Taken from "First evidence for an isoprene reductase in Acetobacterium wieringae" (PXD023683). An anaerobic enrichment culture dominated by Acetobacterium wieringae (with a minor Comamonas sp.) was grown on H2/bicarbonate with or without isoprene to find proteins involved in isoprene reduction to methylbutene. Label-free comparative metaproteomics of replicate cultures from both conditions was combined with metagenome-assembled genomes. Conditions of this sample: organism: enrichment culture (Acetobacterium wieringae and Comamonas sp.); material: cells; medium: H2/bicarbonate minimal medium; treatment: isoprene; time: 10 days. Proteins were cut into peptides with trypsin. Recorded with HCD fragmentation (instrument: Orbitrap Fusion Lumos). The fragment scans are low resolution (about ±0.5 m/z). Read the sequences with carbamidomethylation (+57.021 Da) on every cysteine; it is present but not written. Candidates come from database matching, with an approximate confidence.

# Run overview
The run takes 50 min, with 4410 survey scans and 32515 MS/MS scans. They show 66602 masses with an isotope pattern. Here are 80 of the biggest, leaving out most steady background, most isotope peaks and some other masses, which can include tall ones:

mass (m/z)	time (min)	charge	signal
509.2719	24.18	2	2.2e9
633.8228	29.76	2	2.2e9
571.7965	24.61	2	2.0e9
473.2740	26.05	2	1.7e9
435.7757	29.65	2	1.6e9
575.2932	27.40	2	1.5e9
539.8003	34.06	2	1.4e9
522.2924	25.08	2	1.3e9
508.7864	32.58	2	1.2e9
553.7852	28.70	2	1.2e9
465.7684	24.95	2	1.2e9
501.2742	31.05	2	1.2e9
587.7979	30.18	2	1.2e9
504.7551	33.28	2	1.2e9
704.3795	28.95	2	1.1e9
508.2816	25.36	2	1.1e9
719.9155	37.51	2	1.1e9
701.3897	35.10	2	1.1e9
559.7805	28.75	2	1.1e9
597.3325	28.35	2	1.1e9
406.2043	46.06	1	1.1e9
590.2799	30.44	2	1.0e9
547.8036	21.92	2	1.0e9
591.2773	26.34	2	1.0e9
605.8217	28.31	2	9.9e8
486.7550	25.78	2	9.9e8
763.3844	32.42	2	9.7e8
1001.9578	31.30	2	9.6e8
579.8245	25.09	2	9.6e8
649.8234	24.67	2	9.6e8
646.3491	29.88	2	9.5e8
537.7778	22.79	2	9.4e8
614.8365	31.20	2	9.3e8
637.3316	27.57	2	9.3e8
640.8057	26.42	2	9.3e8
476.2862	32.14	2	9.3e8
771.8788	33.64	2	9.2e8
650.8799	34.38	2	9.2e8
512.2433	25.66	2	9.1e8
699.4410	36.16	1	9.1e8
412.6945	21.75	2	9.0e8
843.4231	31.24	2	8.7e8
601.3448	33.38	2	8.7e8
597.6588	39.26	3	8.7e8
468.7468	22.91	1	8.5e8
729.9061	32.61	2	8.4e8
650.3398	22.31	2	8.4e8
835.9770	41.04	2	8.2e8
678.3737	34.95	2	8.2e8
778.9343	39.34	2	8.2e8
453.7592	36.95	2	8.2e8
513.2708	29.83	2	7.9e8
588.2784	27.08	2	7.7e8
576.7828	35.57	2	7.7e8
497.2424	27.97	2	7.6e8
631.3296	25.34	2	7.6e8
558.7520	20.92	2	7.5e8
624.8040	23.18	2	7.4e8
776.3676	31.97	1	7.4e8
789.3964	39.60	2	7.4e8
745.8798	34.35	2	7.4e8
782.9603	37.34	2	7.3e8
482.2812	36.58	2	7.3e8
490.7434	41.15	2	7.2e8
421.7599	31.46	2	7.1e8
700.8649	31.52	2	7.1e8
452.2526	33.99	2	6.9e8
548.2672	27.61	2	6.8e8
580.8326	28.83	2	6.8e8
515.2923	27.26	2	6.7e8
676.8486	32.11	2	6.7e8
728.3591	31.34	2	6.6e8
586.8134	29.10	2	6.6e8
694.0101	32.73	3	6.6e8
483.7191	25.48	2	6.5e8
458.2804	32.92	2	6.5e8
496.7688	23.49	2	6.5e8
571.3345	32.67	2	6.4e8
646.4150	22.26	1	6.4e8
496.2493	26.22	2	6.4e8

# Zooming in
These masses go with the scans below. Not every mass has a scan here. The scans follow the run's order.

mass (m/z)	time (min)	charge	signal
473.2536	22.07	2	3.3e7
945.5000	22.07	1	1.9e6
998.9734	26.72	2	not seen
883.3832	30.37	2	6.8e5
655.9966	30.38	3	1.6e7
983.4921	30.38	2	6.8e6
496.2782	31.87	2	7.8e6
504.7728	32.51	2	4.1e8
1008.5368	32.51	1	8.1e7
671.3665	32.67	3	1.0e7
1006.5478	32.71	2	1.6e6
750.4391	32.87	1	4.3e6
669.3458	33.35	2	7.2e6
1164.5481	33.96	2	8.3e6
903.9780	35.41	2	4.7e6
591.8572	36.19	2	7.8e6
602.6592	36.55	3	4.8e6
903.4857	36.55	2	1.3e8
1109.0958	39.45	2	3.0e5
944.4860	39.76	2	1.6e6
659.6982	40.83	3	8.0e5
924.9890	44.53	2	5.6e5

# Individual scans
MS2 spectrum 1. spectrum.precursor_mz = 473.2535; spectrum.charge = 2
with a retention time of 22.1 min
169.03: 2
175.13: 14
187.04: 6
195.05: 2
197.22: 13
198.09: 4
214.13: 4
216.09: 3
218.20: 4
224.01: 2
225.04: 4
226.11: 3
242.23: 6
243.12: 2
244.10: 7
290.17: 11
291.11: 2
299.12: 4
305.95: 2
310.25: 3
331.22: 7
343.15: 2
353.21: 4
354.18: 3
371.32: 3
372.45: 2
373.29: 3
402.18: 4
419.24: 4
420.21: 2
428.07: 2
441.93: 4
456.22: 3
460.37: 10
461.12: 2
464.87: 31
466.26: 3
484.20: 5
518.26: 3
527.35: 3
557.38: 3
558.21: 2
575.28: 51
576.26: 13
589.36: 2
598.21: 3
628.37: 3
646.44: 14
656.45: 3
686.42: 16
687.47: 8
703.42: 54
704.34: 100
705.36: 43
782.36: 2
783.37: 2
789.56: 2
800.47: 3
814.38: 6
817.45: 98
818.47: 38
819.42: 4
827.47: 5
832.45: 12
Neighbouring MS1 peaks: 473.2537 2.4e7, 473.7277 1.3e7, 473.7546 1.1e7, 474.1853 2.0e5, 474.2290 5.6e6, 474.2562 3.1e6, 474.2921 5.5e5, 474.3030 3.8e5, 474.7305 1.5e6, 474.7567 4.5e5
Fragment ions: {"y1": 175.13, "a2": 214.13, "b2": 242.23, "y2": 290.17, "b3-H2O": 353.21, "b3": 371.32, "y3-NH3": 402.18, "y3": 419.24, "y4": 518.26, "b5": 527.35, "y5-H2O": 557.38, "y5": 575.28, "y5 M+1": 576.26, "a6": 628.37, "b6": 656.45, "y6-H2O": 686.42, "y6-H2O M+1": 687.47, "y6": 704.34, "y6 M+1": 705.36, "y7": 817.45, "y7 M+1": 818.47}
Peptide: KLEGVEDR, 99%

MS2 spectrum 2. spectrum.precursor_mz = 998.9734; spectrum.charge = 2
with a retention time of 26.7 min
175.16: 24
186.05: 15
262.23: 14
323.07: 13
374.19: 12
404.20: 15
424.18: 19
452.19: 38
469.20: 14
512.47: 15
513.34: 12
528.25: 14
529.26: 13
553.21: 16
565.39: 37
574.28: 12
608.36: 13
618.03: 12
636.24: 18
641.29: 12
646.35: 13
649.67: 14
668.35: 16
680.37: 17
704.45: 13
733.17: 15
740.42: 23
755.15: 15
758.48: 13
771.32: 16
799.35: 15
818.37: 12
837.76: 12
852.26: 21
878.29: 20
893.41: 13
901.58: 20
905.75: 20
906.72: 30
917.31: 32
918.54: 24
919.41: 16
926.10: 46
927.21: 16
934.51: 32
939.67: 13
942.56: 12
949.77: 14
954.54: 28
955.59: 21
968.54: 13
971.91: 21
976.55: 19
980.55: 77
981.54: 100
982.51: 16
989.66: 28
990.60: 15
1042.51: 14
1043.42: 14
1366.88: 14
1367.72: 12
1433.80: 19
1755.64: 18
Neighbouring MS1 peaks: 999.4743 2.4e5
Fragment ions: {"b2": 186.05, "y2": 262.23, "y4": 404.20, "b4": 452.19, "b5": 565.39, "b6": 680.37, "y16(2+)": 906.72, "b17(2+)": 926.10, "b8": 955.59, "y10": 1042.51}
Peptide: GQHEIDFKHDDALSAADK, 98%

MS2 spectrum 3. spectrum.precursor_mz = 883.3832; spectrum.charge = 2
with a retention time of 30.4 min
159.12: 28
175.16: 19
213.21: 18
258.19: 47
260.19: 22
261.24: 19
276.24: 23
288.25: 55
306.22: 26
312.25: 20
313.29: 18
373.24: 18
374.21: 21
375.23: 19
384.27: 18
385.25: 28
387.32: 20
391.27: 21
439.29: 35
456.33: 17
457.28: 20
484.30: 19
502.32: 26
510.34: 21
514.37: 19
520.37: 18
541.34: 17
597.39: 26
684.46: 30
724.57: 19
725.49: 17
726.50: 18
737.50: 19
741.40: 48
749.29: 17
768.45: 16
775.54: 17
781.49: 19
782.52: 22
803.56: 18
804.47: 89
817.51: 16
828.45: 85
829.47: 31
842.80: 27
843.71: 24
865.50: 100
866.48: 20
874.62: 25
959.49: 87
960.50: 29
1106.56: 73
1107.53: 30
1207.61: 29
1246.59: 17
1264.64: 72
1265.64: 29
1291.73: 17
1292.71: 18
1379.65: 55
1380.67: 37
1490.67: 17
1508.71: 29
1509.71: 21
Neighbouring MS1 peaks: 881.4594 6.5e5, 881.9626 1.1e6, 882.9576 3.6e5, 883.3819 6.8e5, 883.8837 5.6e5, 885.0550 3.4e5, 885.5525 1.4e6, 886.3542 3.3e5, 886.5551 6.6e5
Fragment ions: {"b2": 159.12, "b3": 258.19, "y2": 276.24, "b4": 387.32, "y3": 439.29, "b5-H2O": 484.30, "b5": 502.32, "y4": 510.34, "b6-H2O": 541.34, "y5": 597.39, "y6": 684.46, "y7": 741.40, "y15(2+)": 804.47, "y8": 828.45, "y8 M+1": 829.47, "precursor-H2O(2+)": 874.62, "y9": 959.49, "y9 M+1": 960.50, "y10": 1106.56, "y10 M+1": 1107.53, "y11": 1207.61, "y12-H2O": 1246.59, "y12": 1264.64, "y12 M+1": 1265.64, "y13": 1379.65, "y13 M+1": 1380.67, "b15": 1490.67, "y14": 1508.71, "y14 M+1": 1509.71}
Peptide: TGVEDGTFMSGSSAYEK, 99%

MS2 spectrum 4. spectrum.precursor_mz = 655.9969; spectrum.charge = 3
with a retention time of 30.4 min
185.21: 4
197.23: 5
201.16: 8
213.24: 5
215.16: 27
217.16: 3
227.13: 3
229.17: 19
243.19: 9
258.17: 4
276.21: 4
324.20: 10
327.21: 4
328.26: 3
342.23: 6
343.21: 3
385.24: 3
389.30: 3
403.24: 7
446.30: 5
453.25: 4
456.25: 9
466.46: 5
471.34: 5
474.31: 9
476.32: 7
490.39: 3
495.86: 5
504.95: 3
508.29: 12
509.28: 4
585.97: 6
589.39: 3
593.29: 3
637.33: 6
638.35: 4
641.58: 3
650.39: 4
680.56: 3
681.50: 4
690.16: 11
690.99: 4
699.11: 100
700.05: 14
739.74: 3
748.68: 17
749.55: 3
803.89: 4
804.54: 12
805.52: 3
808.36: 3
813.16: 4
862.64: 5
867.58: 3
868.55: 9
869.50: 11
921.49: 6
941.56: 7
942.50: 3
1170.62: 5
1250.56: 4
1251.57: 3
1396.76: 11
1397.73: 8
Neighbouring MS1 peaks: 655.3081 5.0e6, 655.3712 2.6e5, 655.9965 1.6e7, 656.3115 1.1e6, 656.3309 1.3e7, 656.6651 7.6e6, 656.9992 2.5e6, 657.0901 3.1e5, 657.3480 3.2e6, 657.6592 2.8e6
Fragment ions: {"a2": 215.16, "b2": 243.19, "y2-H2O": 258.17, "y2": 276.21, "b3-H2O": 324.20, "b3": 342.23, "y3": 389.30, "b4-H2O": 453.25, "y4": 476.32, "y10(2+)": 585.97, "y5": 589.39, "y12(2+)": 699.11, "y13(2+)": 748.68, "y7": 804.54, "y7 M+1": 805.52, "y14(2+)": 813.16, "y15(2+)": 862.64, "y8": 941.56, "y8 M+1": 942.50, "y10": 1170.62, "y12": 1396.76, "y12 M+1": 1397.73}
Peptide: EIVEVPENDHSQISLEK, 99%

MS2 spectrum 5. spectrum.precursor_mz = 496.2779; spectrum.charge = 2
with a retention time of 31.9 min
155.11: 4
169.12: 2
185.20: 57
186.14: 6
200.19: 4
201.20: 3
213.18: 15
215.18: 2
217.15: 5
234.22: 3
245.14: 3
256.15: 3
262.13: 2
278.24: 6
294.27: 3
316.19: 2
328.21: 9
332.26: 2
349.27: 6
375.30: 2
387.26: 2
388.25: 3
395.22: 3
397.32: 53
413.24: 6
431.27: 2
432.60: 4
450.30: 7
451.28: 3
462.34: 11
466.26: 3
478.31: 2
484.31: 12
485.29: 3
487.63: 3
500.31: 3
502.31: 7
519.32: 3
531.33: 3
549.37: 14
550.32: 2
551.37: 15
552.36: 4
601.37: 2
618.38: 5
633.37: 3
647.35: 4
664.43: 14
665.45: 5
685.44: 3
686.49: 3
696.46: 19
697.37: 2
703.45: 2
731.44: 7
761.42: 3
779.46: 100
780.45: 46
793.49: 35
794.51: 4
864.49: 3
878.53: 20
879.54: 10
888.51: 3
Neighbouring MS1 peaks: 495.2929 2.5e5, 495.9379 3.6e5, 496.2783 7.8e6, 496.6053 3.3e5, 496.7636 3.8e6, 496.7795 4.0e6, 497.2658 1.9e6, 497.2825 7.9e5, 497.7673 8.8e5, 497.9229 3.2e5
Fragment ions: {"a2": 185.20, "b2": 213.18, "y2": 278.24, "b3": 328.21, "y3-NH3": 332.26, "y3": 349.27, "y4": 450.30, "y4 M+1": 451.28, "y5": 551.37, "y5 M+1": 552.36, "y6": 664.43, "y6 M+1": 665.45, "b7-H2O": 696.46, "b7-H2O M+1": 697.37, "y7-H2O": 761.42, "y7": 779.46, "y7 M+1": 780.45, "y8": 878.53, "y8 M+1": 879.54}
Peptide: LVDITTAMK, 98%

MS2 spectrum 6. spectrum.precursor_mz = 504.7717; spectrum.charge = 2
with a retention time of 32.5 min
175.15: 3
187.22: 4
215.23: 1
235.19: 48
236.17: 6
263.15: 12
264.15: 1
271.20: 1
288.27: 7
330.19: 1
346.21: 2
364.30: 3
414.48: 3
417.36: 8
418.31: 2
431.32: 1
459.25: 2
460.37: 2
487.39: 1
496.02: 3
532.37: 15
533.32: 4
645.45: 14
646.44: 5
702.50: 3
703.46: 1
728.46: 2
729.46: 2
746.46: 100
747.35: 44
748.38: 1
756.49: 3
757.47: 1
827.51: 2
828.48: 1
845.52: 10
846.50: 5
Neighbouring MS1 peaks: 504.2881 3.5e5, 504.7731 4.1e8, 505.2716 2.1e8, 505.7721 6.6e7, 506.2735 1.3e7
Fragment ions: {"y1": 175.15, "a2": 235.19, "b2": 263.15, "y2": 288.27, "b3-H2O": 346.21, "b3": 364.30, "y7-H2O(2+)": 414.48, "y3": 417.36, "y3 M+1": 418.31, "precursor-H2O(2+)": 496.02, "y4": 532.37, "y4 M+1": 533.32, "y5": 645.45, "y5 M+1": 646.44, "y6-NH3": 729.46, "y6": 746.46, "y6 M+1": 747.35, "y7": 845.52, "y7 M+1": 846.50}
Peptide: YVTLDELR, 99%

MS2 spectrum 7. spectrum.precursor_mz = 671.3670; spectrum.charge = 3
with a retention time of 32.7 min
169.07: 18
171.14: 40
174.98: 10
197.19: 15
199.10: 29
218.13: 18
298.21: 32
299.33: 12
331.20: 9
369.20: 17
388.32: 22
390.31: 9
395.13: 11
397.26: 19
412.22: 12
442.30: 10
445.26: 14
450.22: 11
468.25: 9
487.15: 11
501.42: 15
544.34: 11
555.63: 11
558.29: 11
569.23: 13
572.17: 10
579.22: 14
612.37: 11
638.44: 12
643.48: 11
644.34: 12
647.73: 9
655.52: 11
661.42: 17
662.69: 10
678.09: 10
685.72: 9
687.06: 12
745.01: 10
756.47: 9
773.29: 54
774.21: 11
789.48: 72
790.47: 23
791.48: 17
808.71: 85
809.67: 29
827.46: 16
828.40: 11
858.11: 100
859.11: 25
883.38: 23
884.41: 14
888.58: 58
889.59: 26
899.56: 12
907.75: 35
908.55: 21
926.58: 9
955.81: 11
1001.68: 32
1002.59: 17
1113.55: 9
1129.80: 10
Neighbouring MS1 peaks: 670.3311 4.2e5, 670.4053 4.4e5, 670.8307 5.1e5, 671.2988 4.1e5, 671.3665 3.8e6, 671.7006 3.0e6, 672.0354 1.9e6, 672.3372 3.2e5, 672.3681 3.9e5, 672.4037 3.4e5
Fragment ions: {"a2": 171.14, "b2": 199.10, "y2": 218.13, "b3": 298.21, "y3 or y6(2+)": 331.20, "y4": 388.32, "b4": 397.26, "b5": 468.25, "y5": 501.42, "b12(2+) or a7": 612.37, "y6-NH3": 644.34, "y6": 661.42, "y13(2+)": 687.06, "b15(2+)": 756.47, "y15(2+)": 773.29, "y8": 789.48, "y8 M+1": 790.47, "y16(2+)": 808.71, "y17(2+)": 858.11, "b9": 883.38, "b9 M+1": 884.41, "y9": 888.58, "y9 M+1": 889.59, "y18(2+)": 907.75, "y10": 1001.68, "y10 M+1": 1002.59, "y11": 1129.80}
Peptide: TPVVAGDQDKLVGACIGLAK, 99%

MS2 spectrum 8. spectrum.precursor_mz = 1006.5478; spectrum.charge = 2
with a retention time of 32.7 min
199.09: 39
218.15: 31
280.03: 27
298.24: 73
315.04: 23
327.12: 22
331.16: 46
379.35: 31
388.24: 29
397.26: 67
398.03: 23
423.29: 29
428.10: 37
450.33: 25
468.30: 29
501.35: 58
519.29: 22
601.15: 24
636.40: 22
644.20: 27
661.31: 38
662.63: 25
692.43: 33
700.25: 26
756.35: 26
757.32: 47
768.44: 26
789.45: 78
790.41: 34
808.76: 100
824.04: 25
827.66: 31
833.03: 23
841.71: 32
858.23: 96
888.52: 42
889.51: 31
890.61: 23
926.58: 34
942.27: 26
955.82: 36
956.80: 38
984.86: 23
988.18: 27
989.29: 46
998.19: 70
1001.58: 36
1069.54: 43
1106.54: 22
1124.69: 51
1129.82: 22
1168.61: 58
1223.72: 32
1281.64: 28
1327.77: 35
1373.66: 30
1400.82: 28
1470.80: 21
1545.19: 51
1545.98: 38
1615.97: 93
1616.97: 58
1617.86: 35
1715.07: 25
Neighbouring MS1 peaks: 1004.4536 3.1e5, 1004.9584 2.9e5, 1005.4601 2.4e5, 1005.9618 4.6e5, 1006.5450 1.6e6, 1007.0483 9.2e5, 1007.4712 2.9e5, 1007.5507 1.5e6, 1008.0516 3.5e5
Same neutral mass as scan 7, at another charge and at about the same time. Shared peaks include that scan's y5, y6, y8, y9, y10, y11, y16(2+) and y17(2+).
Fragment ions: {"b2": 199.09, "y2": 218.15, "b3": 298.24, "y3": 331.16, "y4": 388.24, "b4": 397.26, "b5-H2O": 450.33, "b5": 468.30, "y5": 501.35, "y6": 661.31, "b15(2+)": 756.35, "b8": 768.44, "y8": 789.45, "y8 M+1": 790.41, "y16(2+)": 808.76, "y17(2+)": 858.23, "y9": 888.52, "y9 M+1": 889.51, "y10": 1001.58, "b11-H2O": 1106.54, "b11": 1124.69, "y11": 1129.82, "b12": 1223.72, "y14-NH3": 1470.80, "y16": 1615.97, "y16 M+1": 1616.97, "y17": 1715.07}
Peptide: TPVVAGDQDKLVGACIGLAK, 99%

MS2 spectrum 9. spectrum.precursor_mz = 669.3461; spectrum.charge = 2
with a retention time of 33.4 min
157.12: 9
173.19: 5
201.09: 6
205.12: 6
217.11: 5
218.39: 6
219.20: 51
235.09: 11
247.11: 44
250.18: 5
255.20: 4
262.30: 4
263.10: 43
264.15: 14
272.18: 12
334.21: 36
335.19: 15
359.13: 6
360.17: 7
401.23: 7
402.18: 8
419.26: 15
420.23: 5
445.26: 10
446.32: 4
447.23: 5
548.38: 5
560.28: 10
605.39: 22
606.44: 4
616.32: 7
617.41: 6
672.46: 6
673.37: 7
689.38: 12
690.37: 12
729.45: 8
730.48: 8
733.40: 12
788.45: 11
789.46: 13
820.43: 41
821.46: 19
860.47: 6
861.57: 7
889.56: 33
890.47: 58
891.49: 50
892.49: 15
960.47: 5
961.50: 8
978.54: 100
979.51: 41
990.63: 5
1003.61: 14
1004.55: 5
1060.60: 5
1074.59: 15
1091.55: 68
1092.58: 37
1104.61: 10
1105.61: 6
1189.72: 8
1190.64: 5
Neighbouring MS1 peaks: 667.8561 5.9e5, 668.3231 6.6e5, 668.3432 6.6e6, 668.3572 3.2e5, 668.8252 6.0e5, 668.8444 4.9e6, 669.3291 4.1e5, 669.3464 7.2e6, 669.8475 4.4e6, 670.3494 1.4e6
Fragment ions: {"y1-H2O": 157.12, "a2": 219.20, "b2": 247.11, "y2-NH3": 255.20, "y2": 272.18, "b3": 360.17, "y3-H2O": 401.23, "y3": 419.26, "y3 M+1": 420.23, "b4": 447.23, "y4": 548.38, "b6 or y5": 605.39, "y6 or b7": 733.40, "y7": 820.43, "y7 M+1": 821.46, "y8": 891.49, "y8 M+1": 892.49, "y9-H2O": 960.47, "y9-NH3": 961.50, "y9": 978.54, "y9 M+1": 979.51, "y10-NH3": 1074.59, "y10": 1091.55, "y10 M+1": 1092.58}
Peptide: FVISASQGEFPR, 99%

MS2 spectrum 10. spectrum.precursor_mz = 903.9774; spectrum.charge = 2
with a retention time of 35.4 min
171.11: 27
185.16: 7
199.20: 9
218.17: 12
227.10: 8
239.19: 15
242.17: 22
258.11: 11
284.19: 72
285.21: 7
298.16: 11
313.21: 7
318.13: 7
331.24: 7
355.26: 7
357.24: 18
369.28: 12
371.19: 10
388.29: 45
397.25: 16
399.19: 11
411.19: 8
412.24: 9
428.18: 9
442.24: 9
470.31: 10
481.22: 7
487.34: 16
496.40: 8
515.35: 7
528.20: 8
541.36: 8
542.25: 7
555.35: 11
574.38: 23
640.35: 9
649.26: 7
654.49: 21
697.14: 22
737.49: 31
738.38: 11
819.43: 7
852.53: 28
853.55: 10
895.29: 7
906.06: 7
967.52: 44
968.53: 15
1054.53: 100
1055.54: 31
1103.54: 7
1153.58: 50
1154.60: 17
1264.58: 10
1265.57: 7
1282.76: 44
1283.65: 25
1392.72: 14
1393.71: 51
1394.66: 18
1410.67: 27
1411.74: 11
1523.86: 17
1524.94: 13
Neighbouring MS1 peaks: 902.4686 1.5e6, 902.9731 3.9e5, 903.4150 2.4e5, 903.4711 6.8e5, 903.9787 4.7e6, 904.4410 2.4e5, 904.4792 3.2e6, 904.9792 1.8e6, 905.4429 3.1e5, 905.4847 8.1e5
Fragment ions: {"b2": 171.11, "y2": 218.17, "b3": 284.19, "y3-H2O": 313.21, "y3": 331.24, "a4": 369.28, "y4-NH3": 371.19, "y4": 388.29, "b4": 397.25, "y5-NH3": 470.31, "y5": 487.34, "y6": 574.38, "b6": 654.49, "y7": 737.49, "y7 M+1": 738.38, "y8": 852.53, "y8 M+1": 853.55, "y9": 967.52, "y9 M+1": 968.53, "y10": 1054.53, "y10 M+1": 1055.54, "y11": 1153.58, "y11 M+1": 1154.60, "y12-H2O": 1264.58, "y12": 1282.76, "y12 M+1": 1283.65, "y13-H2O": 1392.72, "y13-NH3": 1393.71, "y13-NH3 M+1": 1394.66, "y13": 1410.67, "y13 M+1": 1411.74, "y14": 1523.86, "y14 M+1": 1524.94}
Peptide: VAIIQEVSN[Deamidated]DYSVGLAK, 98%

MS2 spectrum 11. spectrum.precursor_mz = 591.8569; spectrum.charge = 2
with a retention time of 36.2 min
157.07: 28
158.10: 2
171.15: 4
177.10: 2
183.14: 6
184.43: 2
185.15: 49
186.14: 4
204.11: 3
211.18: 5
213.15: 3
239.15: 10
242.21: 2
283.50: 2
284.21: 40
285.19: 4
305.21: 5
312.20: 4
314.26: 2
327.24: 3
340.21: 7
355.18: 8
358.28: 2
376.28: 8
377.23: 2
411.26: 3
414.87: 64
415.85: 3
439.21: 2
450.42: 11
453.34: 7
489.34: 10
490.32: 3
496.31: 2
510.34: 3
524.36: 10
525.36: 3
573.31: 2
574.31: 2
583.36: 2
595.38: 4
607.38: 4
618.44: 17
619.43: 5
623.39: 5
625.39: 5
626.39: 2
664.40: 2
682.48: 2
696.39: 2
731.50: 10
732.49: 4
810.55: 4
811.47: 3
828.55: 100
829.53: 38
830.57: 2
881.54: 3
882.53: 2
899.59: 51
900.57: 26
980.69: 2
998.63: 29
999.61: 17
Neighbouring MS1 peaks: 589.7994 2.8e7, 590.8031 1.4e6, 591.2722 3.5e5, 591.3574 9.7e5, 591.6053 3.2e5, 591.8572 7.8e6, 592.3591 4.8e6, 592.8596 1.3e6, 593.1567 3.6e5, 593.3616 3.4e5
Fragment ions: {"a2": 157.07, "b2": 185.15, "y2": 204.11, "b3": 284.21, "y3": 305.21, "a4": 327.24, "b4": 355.18, "y4-H2O": 358.28, "y4": 376.28, "y4 M+1": 377.23, "y8(2+)": 414.87, "y9(2+)": 450.42, "y5": 489.34, "y5 M+1": 490.32, "y6": 618.44, "y6 M+1": 619.43, "y7": 731.50, "y7 M+1": 732.49, "y8-H2O": 810.55, "y8": 828.55, "y8 M+1": 829.53, "y9-H2O": 881.54, "y9": 899.59, "y9 M+1": 900.57, "y10": 998.63, "y10 M+1": 999.61}
Peptide: ALVAPIELATGK, 99%

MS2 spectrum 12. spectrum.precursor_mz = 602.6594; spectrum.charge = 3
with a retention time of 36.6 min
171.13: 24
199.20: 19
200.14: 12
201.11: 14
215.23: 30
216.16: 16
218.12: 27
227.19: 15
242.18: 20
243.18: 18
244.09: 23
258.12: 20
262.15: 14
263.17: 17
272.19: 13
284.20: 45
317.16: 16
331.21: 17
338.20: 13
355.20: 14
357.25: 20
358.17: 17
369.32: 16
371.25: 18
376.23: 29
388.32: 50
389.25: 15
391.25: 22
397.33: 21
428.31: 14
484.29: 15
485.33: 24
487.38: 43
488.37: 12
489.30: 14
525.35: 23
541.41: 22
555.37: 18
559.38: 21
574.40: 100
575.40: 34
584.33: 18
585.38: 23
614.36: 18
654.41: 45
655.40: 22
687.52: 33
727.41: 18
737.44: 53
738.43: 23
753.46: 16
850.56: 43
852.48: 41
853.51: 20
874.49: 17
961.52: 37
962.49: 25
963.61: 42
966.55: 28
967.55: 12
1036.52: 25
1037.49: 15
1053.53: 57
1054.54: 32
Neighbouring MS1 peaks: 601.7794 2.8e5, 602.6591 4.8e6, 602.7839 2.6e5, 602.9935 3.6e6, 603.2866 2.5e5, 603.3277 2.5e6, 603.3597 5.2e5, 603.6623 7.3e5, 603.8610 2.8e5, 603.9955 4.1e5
Relative to scan 10, this peptide measures about 0.98 Da lighter. Recurring here: that scan's b6, y2, y3, y4, y5, y6, y7 and y8.
Fragment ions: {"b2": 171.13, "y2-NH3": 201.11, "y2": 218.12, "b3": 284.20, "y3": 331.21, "a4 or y7(2+)": 369.32, "y4-NH3": 371.25, "y4": 388.32, "y4 M+1": 389.25, "b4": 397.33, "y5": 487.38, "y5 M+1": 488.37, "b5": 525.35, "y6": 574.40, "y6 M+1": 575.40, "b6": 654.41, "b6 M+1": 655.40, "y7": 737.44, "b7": 753.46, "y8": 852.48, "y8 M+1": 853.51, "y9": 966.55, "y9 M+1": 967.55, "y10-NH3": 1036.52, "y10-NH3 M+1": 1037.49, "y10": 1053.53, "y10 M+1": 1054.54}
Peptide: VAIIQEVSNDYSVGLAK, 99%

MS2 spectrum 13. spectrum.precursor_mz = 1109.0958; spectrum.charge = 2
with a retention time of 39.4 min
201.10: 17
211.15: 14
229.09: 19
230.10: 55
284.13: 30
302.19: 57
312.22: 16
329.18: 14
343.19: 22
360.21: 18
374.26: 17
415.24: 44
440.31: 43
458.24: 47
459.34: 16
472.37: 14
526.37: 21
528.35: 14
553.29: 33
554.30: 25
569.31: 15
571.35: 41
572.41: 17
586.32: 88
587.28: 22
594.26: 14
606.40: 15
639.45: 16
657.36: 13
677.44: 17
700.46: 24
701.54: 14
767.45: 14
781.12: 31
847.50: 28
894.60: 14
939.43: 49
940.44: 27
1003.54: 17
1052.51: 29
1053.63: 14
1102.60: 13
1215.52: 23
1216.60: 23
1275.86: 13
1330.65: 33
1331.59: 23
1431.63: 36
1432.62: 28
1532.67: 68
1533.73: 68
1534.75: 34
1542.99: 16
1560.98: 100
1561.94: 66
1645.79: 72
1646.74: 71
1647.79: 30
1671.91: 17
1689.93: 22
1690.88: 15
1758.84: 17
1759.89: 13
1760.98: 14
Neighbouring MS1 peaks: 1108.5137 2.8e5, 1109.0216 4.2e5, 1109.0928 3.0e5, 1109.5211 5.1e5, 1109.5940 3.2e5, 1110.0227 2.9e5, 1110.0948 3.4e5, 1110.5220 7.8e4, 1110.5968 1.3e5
Fragment ions: {"y2-NH3": 201.10, "b3-H2O": 284.13, "b3": 302.19, "y4-NH3": 343.19, "y4": 360.21, "b4": 415.24, "b5": 528.35, "y12(2+)": 553.29, "y6": 606.40, "b6-H2O": 639.45, "b6": 657.36, "y7": 677.44, "y17(2+)": 781.12, "y9": 847.50, "y11": 1003.54, "y14": 1275.86, "y17": 1560.98, "y17 M+1": 1561.94, "y18-H2O": 1671.91, "y18": 1689.93, "y18 M+1": 1690.88, "b18": 1758.84, "b18 M+1": 1759.89}
Peptide: DSVIIEPTSGNTGVGLAFVAAAK, 99%

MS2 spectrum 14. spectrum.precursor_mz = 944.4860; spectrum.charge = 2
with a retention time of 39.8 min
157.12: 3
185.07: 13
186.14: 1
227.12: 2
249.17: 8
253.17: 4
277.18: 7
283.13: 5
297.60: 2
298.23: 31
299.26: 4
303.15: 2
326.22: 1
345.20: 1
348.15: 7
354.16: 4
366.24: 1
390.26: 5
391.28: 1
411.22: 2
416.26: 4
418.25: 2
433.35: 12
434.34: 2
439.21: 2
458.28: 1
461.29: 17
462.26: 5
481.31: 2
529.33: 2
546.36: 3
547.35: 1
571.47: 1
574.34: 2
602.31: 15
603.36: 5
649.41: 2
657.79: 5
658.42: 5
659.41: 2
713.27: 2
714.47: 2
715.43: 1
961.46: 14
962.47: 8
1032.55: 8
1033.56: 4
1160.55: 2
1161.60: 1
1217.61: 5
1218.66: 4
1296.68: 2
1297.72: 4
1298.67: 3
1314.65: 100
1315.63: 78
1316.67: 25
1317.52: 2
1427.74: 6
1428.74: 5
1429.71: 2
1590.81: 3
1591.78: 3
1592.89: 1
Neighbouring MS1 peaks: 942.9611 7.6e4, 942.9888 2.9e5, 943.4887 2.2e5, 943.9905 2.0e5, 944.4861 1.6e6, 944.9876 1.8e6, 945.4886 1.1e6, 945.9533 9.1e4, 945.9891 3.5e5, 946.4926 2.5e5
Fragment ions: {"b2": 185.07, "b3": 298.23, "a4": 433.35, "y3": 439.21, "b4": 461.29, "b4 M+1": 462.26, "a5": 546.36, "b5": 574.34, "y4": 602.31, "y4 M+1": 603.36, "y11(2+)": 657.79, "y12(2+)": 714.47, "y7": 961.46, "y7 M+1": 962.47, "y8": 1032.55, "y8 M+1": 1033.56, "y9": 1160.55, "y9 M+1": 1161.60, "y10": 1217.61, "y10 M+1": 1218.66, "y11-NH3": 1297.72, "y11-NH3 M+1": 1298.67, "y11": 1314.65, "y11 M+1": 1315.63, "y12": 1427.74, "y12 M+1": 1428.74, "y13": 1590.81, "y13 M+1": 1591.78}
Peptide: AILYIPGQAPFDYYTR, 99%

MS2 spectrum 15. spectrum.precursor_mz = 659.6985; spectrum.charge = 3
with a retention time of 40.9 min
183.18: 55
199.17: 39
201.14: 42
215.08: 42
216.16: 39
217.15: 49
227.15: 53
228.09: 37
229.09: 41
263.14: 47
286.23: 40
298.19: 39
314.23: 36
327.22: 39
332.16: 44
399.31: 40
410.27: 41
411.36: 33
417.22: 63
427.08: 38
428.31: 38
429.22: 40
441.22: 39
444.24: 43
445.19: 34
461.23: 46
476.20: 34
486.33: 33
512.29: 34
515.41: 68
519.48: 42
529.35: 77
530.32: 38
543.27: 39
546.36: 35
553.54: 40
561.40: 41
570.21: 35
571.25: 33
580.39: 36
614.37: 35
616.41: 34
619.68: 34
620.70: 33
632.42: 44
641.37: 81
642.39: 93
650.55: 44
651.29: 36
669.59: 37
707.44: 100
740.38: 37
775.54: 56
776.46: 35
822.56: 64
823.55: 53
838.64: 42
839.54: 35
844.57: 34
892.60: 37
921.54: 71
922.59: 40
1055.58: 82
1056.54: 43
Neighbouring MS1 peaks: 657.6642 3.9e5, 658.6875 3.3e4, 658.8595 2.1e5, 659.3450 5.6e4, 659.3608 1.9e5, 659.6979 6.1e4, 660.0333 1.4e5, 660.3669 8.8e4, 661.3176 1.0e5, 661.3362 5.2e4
Fragment ions: {"b2": 201.14, "a3": 286.23, "b3": 314.23, "y3-H2O": 327.22, "b4": 428.31, "y9(2+)": 461.23, "y11(2+)": 553.54, "y13(2+)": 669.59, "y7": 707.44, "y15(2+)": 775.54, "y8": 822.56, "y9": 921.54, "y9 M+1": 922.59}
Peptide: EALNLVMTALVDPAHGVVK, 90%

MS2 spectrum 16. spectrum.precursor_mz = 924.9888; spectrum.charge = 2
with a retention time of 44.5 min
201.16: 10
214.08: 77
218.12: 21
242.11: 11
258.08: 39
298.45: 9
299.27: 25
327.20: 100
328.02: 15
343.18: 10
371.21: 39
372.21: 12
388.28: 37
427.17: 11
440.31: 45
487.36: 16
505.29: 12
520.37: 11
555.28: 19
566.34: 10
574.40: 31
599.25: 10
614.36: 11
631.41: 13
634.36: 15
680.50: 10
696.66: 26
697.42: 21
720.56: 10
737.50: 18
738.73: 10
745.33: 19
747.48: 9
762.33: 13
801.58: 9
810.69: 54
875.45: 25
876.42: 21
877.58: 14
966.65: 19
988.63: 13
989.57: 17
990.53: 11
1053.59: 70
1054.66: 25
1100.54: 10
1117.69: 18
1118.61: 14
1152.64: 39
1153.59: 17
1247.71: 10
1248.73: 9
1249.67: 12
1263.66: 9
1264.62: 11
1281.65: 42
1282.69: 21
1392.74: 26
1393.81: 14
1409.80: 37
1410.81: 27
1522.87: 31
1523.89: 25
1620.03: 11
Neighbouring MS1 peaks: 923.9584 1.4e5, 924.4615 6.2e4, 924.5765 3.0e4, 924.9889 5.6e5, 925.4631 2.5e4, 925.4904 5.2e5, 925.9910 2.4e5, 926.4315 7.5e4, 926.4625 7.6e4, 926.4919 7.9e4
Relative to scan 12, this peptide measures about 43.01 Da heavier. Shared peaks include scan 12's y2, y4, y5, y6, y7, y9 and y10. Shifted by that mass: that scan's b2 to 214.08, b3 to 327.20, b4 to 440.31, b6 to 697.42.
Fragment ions: {"y2-NH3": 201.16, "b2": 214.08, "y2": 218.12, "a3": 299.27, "b3": 327.20, "y4-NH3": 371.21, "y4-NH3 M+1": 372.21, "y4": 388.28, "b4": 440.31, "y5": 487.36, "y6": 574.40, "b6-NH3": 680.50, "b6": 697.42, "y7": 737.50, "y9": 966.65, "y10": 1053.59, "y10 M+1": 1054.66, "y11": 1152.64, "y11 M+1": 1153.59, "y12-H2O": 1263.66, "y12-NH3": 1264.62, "y12": 1281.65, "y12 M+1": 1282.69, "y13": 1409.80, "y13 M+1": 1410.81, "y14": 1522.87, "y14 M+1": 1523.89}
Peptide: [Carbamyl]-VAIIQEVSNDYSVGLAK, 70%

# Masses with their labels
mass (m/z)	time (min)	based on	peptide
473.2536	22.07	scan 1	KLEGVEDR
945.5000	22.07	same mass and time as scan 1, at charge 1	KLEGVEDR
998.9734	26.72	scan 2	GQHEIDFKHDDALSAADK
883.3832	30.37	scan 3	TGVEDGTFMSGSSAYEK
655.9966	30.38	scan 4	EIVEVPENDHSQISLEK
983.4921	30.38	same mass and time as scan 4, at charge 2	EIVEVPENDHSQISLEK
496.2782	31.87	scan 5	LVDITTAMK
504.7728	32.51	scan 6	YVTLDELR
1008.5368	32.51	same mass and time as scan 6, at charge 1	YVTLDELR
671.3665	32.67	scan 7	TPVVAGDQDKLVGACIGLAK
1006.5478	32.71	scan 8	TPVVAGDQDKLVGACIGLAK
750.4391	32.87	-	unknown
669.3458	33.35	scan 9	FVISASQGEFPR
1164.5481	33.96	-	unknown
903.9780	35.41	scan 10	VAIIQEVSN[Deamidated]DYSVGLAK
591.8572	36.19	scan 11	ALVAPIELATGK
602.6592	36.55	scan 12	VAIIQEVSNDYSVGLAK
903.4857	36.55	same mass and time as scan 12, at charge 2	VAIIQEVSNDYSVGLAK
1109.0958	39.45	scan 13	DSVIIEPTSGNTGVGLAFVAAAK
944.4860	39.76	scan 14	AILYIPGQAPFDYYTR
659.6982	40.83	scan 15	EALNLVMTALVDPAHGVVK
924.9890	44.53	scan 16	[Carbamyl]-VAIIQEVSNDYSVGLAK (uncertain)